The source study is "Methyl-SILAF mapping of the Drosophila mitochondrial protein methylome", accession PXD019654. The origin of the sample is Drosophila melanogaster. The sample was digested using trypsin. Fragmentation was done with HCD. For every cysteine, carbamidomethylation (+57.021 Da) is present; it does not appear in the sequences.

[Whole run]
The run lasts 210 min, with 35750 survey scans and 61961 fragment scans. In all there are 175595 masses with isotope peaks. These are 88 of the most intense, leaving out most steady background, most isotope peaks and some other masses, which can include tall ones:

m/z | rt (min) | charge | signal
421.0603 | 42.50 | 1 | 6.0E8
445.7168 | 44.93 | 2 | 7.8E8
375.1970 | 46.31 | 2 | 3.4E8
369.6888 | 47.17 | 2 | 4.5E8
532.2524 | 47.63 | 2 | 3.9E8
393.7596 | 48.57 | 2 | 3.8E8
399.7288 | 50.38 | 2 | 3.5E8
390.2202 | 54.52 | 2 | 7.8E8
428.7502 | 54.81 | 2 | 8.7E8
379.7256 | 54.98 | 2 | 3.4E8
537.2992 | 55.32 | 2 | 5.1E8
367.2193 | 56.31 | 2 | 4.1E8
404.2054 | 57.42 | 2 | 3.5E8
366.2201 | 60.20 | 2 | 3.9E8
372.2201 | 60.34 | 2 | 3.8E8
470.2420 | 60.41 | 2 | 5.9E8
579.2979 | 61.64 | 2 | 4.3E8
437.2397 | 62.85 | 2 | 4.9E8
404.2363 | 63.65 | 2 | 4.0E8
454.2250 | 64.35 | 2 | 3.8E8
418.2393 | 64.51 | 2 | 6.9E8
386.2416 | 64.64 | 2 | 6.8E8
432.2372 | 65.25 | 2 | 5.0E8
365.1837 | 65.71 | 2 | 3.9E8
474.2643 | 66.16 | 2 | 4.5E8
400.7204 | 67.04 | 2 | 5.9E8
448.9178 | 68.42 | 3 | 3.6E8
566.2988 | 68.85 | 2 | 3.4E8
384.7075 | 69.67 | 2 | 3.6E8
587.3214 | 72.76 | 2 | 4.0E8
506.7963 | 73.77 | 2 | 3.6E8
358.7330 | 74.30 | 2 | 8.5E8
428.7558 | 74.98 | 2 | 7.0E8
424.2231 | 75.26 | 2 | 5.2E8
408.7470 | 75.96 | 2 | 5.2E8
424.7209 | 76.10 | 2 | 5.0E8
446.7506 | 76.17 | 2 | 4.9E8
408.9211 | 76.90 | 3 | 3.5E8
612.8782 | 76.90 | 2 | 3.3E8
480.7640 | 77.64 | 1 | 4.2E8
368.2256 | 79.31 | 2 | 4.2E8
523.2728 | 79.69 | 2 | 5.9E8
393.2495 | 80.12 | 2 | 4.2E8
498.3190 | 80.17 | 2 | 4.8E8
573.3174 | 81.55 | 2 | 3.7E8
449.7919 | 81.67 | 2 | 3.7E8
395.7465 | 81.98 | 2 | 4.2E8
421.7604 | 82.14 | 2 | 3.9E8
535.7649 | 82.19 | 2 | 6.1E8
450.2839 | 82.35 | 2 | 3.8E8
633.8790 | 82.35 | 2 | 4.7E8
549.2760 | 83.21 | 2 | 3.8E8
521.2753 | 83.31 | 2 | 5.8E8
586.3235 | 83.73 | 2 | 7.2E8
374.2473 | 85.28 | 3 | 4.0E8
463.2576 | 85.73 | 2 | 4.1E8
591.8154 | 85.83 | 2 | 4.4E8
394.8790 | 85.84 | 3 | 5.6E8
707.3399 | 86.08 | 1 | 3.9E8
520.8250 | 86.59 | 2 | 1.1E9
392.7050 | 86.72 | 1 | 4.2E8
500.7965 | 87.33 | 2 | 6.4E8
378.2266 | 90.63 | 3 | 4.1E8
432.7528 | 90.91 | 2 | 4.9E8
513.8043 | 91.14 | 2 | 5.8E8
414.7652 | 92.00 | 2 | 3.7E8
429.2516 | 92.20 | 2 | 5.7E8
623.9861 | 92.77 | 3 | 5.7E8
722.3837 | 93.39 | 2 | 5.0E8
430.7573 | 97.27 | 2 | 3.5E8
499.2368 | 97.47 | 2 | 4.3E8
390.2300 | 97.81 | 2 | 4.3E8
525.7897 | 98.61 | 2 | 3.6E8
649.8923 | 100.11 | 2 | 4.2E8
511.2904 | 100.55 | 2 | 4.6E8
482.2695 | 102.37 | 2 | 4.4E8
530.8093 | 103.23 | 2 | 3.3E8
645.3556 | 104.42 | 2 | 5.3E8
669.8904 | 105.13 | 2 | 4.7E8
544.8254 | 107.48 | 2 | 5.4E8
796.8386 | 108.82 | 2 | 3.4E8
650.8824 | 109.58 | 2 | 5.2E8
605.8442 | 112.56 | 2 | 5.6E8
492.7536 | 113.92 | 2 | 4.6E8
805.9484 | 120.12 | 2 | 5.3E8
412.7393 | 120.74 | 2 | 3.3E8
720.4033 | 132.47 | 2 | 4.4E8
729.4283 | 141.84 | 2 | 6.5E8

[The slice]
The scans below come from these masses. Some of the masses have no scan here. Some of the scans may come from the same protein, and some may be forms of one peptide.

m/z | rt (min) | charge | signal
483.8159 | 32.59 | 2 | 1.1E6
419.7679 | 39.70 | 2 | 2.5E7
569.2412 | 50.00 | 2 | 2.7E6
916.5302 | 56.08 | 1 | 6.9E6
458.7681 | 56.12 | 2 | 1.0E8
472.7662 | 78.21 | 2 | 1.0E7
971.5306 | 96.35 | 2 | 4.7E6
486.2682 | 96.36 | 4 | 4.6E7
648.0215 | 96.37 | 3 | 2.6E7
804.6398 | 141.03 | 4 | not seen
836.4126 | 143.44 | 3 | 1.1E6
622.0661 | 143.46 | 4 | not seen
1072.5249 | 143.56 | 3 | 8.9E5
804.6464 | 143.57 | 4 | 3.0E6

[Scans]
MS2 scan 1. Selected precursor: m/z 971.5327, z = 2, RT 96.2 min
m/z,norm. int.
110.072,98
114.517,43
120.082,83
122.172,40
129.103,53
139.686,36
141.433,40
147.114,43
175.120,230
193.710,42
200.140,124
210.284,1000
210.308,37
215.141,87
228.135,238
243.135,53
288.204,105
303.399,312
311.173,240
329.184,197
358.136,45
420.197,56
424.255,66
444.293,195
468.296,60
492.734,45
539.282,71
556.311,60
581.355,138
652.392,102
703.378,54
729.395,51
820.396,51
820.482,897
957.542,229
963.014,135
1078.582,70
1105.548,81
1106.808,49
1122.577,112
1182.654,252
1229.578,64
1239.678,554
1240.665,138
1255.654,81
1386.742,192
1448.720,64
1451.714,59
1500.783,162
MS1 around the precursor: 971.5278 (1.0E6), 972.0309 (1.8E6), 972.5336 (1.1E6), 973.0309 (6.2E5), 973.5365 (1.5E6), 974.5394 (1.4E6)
Candidate: NLTLNFGPQHPAAHGVLR
Match confidence: 0.99
Protein: Complex I-49kD (ND-49, Q9V4E0)
Fragment assignments: 175.120 (y1), 288.204 (y2), 444.293 (y4), 581.355 (y5), 652.392 (y6), 820.482 (y8), 957.542 (y9), 1182.654 (y11), 1239.678 (y12), 1386.742 (y13), 1500.783 (y14), 228.135 (b2), 329.184 (b3), 556.311 (b5), 703.378 (b6), 1122.577 (b10), 311.173 (b3-H2O), 424.255 (b4-H2O), 539.282 (b5-NH3), 1105.548 (b10-NH3), 200.140 (a2), 963.014 (precursor-NH3++), 215.141 (int. LT), 420.197 (int. GPQH), 110.072 (imm H), 120.082 (imm F)

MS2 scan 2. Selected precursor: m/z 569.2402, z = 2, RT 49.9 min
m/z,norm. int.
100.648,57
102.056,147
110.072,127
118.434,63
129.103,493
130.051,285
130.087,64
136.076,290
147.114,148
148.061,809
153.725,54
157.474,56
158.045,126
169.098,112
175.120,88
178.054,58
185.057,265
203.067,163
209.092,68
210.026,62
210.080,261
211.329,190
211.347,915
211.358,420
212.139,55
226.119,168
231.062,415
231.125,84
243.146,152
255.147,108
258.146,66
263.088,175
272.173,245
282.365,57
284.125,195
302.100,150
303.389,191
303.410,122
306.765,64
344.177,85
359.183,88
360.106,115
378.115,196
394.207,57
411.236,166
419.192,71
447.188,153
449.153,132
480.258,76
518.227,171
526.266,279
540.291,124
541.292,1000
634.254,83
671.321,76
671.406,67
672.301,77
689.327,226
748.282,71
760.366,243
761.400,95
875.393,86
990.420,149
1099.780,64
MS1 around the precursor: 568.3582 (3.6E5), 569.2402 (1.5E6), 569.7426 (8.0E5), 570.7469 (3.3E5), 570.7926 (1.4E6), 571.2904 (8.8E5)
Candidate: KNPADYAN[Deamidated]DE
Match confidence: 0.99
Protein: Cytochrome b-c1 complex subunit 8 (UQCR-Q, Q9VVH5)
Fragment assignments: 148.061 (y1), 263.088 (y2), 378.115 (y3), 449.153 (y4), 243.146 (b2), 411.236 (b4), 526.266 (b5), 689.327 (b6), 760.366 (b7), 875.393 (b8), 990.420 (b9), 130.051 (y1-H2O), 360.106 (y3-H2O), 226.119 (b2-NH3), 394.207 (b4-NH3), 671.321 (b6-H2O), 672.301 (b6-NH3), 284.125 (int. PAD), 302.100 (int. AN[Deamidated]D), 447.188 (int. PADY), 518.227 (int. PADYA), 102.056 (imm E), 136.076 (imm Y)

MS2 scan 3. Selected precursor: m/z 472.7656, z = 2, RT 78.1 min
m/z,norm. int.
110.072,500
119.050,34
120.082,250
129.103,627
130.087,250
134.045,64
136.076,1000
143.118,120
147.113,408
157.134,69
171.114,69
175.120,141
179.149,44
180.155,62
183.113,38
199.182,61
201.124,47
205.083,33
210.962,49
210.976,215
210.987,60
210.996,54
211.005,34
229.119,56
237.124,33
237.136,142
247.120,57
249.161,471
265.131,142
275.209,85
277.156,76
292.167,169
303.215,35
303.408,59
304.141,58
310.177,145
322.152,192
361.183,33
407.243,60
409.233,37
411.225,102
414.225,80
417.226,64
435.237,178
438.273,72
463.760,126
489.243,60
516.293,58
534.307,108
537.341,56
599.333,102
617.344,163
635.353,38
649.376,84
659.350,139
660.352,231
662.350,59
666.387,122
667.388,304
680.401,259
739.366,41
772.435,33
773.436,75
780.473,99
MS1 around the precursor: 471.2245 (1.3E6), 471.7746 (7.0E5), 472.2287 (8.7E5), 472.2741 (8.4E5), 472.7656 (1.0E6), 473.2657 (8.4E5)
Candidate: [Formyl]-VHGIVTYK
Match confidence: 0.85
Other candidates: something else, probability 0.15
Protein: Cytochrome b-c1 complex subunit 8 (UQCR-Q, Q9VVH5)
Fragment assignments: 147.113 (y1), 310.177 (y2), 411.225 (y3), 680.401 (y6), 409.233 (y7++), 265.131 (b2), 322.152 (b3), 435.237 (b4), 534.307 (b5), 635.353 (b6), 129.103 (y1-H2O), 130.087 (y1-NH3), 292.167 (y2-H2O), 247.120 (b2-H2O), 304.141 (b3-H2O), 417.226 (b4-H2O), 516.293 (b5-H2O), 617.344 (b6-H2O), 237.136 (a2), 407.243 (a4), 463.760 (precursor-H2O++), 143.118 (int. GI-CO), 171.114 (int. GI), 183.113 (int. VT-H2O), 201.124 (int. VT), 110.072 (imm H), 136.076 (imm Y)

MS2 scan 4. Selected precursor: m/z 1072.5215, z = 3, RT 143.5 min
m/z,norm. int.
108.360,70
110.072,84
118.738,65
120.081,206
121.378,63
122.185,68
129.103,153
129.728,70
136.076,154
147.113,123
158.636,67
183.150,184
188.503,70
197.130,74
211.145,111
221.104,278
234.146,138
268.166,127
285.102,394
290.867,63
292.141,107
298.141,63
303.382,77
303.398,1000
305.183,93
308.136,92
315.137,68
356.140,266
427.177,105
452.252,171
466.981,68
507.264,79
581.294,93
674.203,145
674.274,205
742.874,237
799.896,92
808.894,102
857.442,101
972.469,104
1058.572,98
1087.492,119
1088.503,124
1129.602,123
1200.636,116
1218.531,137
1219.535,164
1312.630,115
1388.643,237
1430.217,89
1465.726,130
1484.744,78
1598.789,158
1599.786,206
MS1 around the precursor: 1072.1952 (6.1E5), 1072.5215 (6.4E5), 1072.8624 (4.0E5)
Candidate: M[Oxidation]HAAYIRPGGVSLDMPLGLMDDIYEFASK via the M+2 peak
Match confidence: 0.98
Protein: Complex I-49kD (ND-49, Q9V4E0)
Fragment assignments: 147.113 (y1), 234.146 (y2), 305.183 (y3), 452.252 (y4), 581.294 (y5), 857.442 (y7), 972.469 (y8), 1087.492 (y9), 1218.531 (y10), 1388.643 (y12), 1598.789 (y14), 799.896 (y14++), 285.102 (b2), 356.140 (b3), 427.177 (b4), 1484.744 (b14), 742.874 (b14++), 129.103 (y1-H2O), 221.104 (b2-CH4SO), 292.141 (b3-CH4SO), 183.150 (int. PL-CO), 211.145 (int. PL), 268.166 (int. PLG), 110.072 (imm H), 120.081 (imm F), 136.076 (imm Y), 1088.503 (y9 iso1), 1219.535 (y10 iso1), 1599.786 (y14 iso1)

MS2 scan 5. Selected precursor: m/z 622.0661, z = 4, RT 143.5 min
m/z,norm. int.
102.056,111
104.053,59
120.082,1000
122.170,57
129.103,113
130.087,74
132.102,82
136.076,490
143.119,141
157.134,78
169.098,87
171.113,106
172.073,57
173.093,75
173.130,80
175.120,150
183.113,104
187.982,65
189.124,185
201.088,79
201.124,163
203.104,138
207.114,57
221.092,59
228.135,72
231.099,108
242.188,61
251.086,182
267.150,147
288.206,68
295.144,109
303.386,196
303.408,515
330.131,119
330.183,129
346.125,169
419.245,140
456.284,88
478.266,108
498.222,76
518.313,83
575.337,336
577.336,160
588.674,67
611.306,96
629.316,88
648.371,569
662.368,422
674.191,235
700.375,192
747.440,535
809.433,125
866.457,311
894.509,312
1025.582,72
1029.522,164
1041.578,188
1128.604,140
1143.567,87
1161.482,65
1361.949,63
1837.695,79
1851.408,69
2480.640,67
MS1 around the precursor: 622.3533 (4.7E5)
Candidate: TEDIGIVTAEEALNYGFSGVMLR
Match confidence: 0.99
Protein: Complex I-49kD (ND-49, Q9V4E0)
Fragment assignments: 175.120 (y1), 288.206 (y2), 419.245 (y3), 518.313 (y4), 575.337 (y5), 662.368 (y6), 809.433 (y7), 866.457 (y8), 1143.567 (y10), 231.099 (b2), 346.125 (b3), 629.316 (b6), 1029.522 (b10), 498.222 (b5-H2O), 611.306 (b6-H2O), 203.104 (a2), 330.131 (int. AEE), 102.056 (imm E), 104.053 (imm M), 120.082 (imm F), 136.076 (imm Y)

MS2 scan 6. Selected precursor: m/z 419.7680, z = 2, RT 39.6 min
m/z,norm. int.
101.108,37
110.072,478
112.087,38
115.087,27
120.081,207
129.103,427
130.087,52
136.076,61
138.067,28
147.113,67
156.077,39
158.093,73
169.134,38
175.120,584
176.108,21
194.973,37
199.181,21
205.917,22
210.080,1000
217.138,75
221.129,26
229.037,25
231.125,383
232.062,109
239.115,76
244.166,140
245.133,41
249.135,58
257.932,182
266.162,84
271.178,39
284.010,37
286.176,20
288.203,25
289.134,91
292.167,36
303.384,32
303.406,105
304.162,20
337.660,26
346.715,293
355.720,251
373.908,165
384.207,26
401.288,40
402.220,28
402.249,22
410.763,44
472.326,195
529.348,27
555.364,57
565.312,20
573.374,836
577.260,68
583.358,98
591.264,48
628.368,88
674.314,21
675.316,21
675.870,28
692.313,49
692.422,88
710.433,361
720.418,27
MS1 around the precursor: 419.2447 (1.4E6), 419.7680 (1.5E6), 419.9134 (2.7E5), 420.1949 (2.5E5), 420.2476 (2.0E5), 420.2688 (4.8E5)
Candidate: KHTALLR
Match confidence: 0.99
Protein: Cytochrome b-c1 complex subunit 8 (UQCR-Q, Q9VVH5)
Fragment assignments: 175.120 (y1), 288.203 (y2), 401.288 (y3), 472.326 (y4), 573.374 (y5), 710.433 (y6), 355.720 (y6++), 266.162 (b2), 158.093 (y1-NH3), 271.178 (y2-NH3), 555.364 (y5-H2O), 692.422 (y6-H2O), 346.715 (y6-H2O++), 249.135 (b2-NH3), 101.108 (a1), 410.763 (precursor-H2O++), 239.115 (int. HT), 286.176 (int. TAL), 110.072 (imm H), 112.087 (imm R-NH3)

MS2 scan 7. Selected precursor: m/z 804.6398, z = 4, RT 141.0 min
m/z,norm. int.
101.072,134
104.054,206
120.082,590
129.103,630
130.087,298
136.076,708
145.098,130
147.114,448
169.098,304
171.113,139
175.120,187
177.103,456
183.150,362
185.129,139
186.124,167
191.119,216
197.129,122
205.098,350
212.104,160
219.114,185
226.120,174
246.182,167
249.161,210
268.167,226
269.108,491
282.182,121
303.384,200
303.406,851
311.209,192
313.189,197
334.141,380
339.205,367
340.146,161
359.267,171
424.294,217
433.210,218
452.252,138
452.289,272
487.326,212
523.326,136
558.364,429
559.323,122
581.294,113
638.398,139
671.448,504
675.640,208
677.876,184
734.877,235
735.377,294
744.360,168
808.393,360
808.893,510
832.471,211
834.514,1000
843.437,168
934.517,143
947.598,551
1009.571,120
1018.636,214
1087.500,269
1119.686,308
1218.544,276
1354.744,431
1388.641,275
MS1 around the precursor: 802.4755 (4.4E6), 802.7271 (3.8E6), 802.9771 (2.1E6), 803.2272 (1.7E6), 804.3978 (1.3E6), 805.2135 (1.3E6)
Candidate: MHAAYIRPGGVSLDM[Oxidation]PLGLMDDIYEFASK via the M+2 peak
Match confidence: 0.90
Protein: Complex I-49kD (ND-49, Q9V4E0)
Fragment assignments: 147.114 (y1), 452.252 (y4), 581.294 (y5), 744.360 (y6), 1087.500 (y9), 1218.544 (y10), 1388.641 (y12), 269.108 (b2), 340.146 (b3), 843.437 (b7), 734.877 (b14++), 808.393 (b15++), 129.103 (y1-H2O), 130.087 (y1-NH3), 212.104 (int. PGG), 268.167 (int. PLG), 104.054 (imm M), 120.082 (imm F), 136.076 (imm Y), 735.377 (b14++ iso1), 808.893 (b15++ iso1)

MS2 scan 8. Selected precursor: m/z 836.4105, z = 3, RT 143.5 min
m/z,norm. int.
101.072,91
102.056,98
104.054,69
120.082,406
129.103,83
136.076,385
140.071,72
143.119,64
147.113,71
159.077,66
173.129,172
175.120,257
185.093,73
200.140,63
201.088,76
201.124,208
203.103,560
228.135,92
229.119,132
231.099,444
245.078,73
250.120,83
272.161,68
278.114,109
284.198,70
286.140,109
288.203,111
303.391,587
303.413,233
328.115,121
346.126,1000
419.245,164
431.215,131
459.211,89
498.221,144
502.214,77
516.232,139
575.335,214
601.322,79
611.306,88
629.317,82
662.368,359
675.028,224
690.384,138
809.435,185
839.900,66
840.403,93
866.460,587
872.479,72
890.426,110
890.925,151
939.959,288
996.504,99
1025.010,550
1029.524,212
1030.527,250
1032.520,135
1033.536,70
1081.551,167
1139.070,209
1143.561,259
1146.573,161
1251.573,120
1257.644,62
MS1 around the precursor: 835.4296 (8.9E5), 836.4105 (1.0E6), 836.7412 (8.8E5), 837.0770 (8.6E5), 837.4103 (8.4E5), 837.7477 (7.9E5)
Compared with scan 5, the neutral mass is about 21.97 Da heavier. Shared peaks include scan 5's y1, y2, y3, y5, y6, y7, y8 and y10.
Candidate: TEDIGIVTAEEALNYGFSGVMLR and a sodium ion in place of a proton (+21.982 Da), position not fixed by the fragments
Match confidence: 0.90
Protein: Complex I-49kD (ND-49, Q9V4E0)
Fragment assignments: 175.120 (y1), 288.203 (y2), 419.245 (y3), 575.335 (y5), 662.368 (y6), 809.435 (y7), 866.460 (y8), 1143.561 (y10), 839.900 (y15++), 890.426 (y16++), 939.959 (y17++), 996.504 (y18++), 1025.010 (y19++), 1081.551 (y20++), 1139.070 (y21++), 231.099 (b2), 346.126 (b3), 459.211 (b4), 516.232 (b5), 629.317 (b6), 1029.524 (b10), 1251.573 (b12), 328.115 (b3-H2O), 498.221 (b5-H2O), 611.306 (b6-H2O), 203.103 (a2), 431.215 (a4), 601.322 (a6), 173.129 (int. VT-CO), 200.140 (int. LN-CO), 201.088 (int. AE), 201.124 (int. VT), 228.135 (int. LN), 229.119 (int. DI), 245.078 (int. ED), 250.120 (int. NY-CO), 272.161 (int. VTA), 278.114 (int. NY), 284.198 (int. IGI), 286.140 (int. DIG), 102.056 (imm E), 104.054 (imm M), 120.082 (imm F), 136.076 (imm Y), 840.403 (y15++ iso1), 890.925 (y16++ iso1), 1030.527 (b10 iso1)

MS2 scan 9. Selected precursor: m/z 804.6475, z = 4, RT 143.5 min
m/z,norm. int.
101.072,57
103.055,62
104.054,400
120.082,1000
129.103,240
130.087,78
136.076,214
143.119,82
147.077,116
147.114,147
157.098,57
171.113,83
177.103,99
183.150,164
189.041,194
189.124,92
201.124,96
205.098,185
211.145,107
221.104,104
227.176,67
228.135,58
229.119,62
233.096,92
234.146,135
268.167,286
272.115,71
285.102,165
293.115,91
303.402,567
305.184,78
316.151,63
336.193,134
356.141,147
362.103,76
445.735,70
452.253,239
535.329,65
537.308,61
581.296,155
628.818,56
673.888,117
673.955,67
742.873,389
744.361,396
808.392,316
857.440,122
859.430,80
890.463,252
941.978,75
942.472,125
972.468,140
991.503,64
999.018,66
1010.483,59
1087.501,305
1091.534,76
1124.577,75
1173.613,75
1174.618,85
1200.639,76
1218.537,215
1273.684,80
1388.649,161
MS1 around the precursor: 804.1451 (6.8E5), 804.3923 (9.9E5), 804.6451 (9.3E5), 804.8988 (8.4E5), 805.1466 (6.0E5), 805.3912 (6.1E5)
Candidate: M[Oxidation]HAAYIRPGGVSLDMPLGLMDDIYEFASK via the M+2 peak
Match confidence: 0.98
Protein: Complex I-49kD (ND-49, Q9V4E0)
Fragment assignments: 147.114 (y1), 234.146 (y2), 305.184 (y3), 452.253 (y4), 581.296 (y5), 744.361 (y6), 857.440 (y7), 972.468 (y8), 1087.501 (y9), 1218.537 (y10), 1388.649 (y12), 285.102 (b2), 356.141 (b3), 859.430 (b7), 628.818 (b12++), 742.873 (b14++), 808.392 (b15++), 941.978 (b18++), 129.103 (y1-H2O), 130.087 (y1-NH3), 221.104 (b2-CH4SO), 143.119 (int. LG-CO), 157.098 (int. GV), 171.113 (int. LG), 183.150 (int. PL-CO), 201.124 (int. SL), 211.145 (int. PL), 229.119 (int. LD), 268.167 (int. PLG), 293.115 (int. YE), 316.151 (int. SLD), 362.103 (int. MDD), 104.054 (imm M), 120.082 (imm F), 136.076 (imm Y), 942.472 (b18++ iso1)

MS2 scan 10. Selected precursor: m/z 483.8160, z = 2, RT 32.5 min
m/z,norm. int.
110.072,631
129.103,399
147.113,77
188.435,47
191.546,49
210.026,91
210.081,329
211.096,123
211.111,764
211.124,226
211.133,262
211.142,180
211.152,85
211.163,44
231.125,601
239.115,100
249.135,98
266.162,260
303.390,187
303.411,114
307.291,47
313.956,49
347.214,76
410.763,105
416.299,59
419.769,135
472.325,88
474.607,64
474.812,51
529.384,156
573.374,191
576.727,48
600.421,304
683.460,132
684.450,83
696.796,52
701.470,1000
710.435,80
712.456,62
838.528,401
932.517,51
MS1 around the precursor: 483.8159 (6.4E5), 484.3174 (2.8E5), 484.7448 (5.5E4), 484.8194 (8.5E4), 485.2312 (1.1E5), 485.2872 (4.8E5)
Against scan 6, this peptide measures about 128.10 Da heavier. Shared peaks include scan 6's b2. Shifted by that mass: that scan's y2 to 416.299 (y3 here), y3 to 529.384 (y4 here), y4 to 600.421 (y5 here), y5 to 701.470 (y6 here), y6 to 838.528 (y7 here).
Candidate: KHTALLRK
Match confidence: 0.99
Protein: Cytochrome b-c1 complex subunit 8 (UQCR-Q, Q9VVH5)
Fragment assignments: 147.113 (y1), 416.299 (y3), 529.384 (y4), 600.421 (y5), 701.470 (y6), 838.528 (y7), 419.769 (y7++), 266.162 (b2), 410.763 (b7++), 129.103 (y1-H2O), 683.460 (y6-H2O), 249.135 (b2-NH3), 211.111 (b4-NH3++), 474.812 (precursor-H2O++), 239.115 (int. HT), 110.072 (imm H)

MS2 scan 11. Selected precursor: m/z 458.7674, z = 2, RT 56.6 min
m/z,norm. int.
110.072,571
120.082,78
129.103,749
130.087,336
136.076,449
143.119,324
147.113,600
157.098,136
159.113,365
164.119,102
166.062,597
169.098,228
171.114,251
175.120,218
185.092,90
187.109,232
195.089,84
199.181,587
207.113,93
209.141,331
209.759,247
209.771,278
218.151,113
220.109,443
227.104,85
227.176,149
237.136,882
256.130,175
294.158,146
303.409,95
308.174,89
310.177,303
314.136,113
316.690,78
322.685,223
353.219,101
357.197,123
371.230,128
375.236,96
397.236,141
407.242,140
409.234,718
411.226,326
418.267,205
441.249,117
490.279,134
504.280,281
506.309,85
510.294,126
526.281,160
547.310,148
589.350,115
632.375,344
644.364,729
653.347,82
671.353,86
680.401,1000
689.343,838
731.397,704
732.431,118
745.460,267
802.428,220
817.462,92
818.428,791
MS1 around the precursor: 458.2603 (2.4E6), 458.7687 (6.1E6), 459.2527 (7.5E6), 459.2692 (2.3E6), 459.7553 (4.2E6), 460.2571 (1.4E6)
Compared with scan 3, the neutral mass is about 28.00 Da lighter. Shared peaks include that scan's y1, y2, y3, y6 and y7++. Shifted by that mass: scan 3's b2 to 237.136, b3 to 294.158, b4 to 407.242, b5 to 506.309.
Candidate: VHGIVTYK
Match confidence: 0.99
Protein: Cytochrome b-c1 complex subunit 8 (UQCR-Q, Q9VVH5)
Fragment assignments: 147.113 (y1), 310.177 (y2), 411.226 (y3), 510.294 (y4), 680.401 (y6), 817.462 (y7), 409.234 (y7++), 237.136 (b2), 294.158 (b3), 407.242 (b4), 506.309 (b5), 129.103 (y1-H2O), 130.087 (y1-NH3), 589.350 (b6-H2O), 209.141 (a2), 308.174 (int. HGI), 371.230 (int. GIVT), 110.072 (imm H), 136.076 (imm Y)
Likely also present: VSSPESLAK, 2+, precursor 459.25. Ions: 187.109 (b2), 218.151 (y2), 418.267 (y4), 547.310 (y5), 644.364 (y6), 731.397 (y7), 818.428 (y8)

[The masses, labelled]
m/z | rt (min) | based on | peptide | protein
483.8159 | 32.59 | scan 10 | KHTALLRK | UQCR-Q
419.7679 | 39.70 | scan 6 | KHTALLR | UQCR-Q
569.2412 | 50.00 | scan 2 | KNPADYAN[Deamidated]DE | UQCR-Q
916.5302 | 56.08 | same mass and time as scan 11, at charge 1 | VHGIVTYK | UQCR-Q
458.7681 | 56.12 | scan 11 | VHGIVTYK | UQCR-Q
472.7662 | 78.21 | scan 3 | [Formyl]-VHGIVTYK | UQCR-Q
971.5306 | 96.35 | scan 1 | NLTLNFGPQHPAAHGVLR | ND-49
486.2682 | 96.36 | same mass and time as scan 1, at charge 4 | NLTLNFGPQHPAAHGVLR | ND-49
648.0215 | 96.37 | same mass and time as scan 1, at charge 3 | NLTLNFGPQHPAAHGVLR | ND-49
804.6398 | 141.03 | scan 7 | MHAAYIRPGGVSLDM[Oxidation]PLGLMDDIYEFASK via the M+2 peak | ND-49
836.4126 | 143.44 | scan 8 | TEDIGIVTAEEALNYGFSGVMLR and a sodium ion in place of a proton (+21.982 Da), position not fixed by the fragments | ND-49
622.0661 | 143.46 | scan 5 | TEDIGIVTAEEALNYGFSGVMLR | ND-49
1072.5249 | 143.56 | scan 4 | M[Oxidation]HAAYIRPGGVSLDMPLGLMDDIYEFASK via the M+2 peak | ND-49
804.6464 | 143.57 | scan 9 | M[Oxidation]HAAYIRPGGVSLDMPLGLMDDIYEFASK via the M+2 peak | ND-49

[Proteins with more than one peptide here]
- Scans 1, 4, 5, 7, 8 and 9: 3 peptides of Complex I-49kD (ND-49, Q9V4E0). These scans cover residues 84-101, 227-255 and 277-299 of its 468 residues.
- Scans 2, 3, 6, 10 and 11: 4 peptides of Cytochrome b-c1 complex subunit 8 (UQCR-Q, Q9VVH5). These scans cover residues 18-25 and 73-89 of its 89 residues.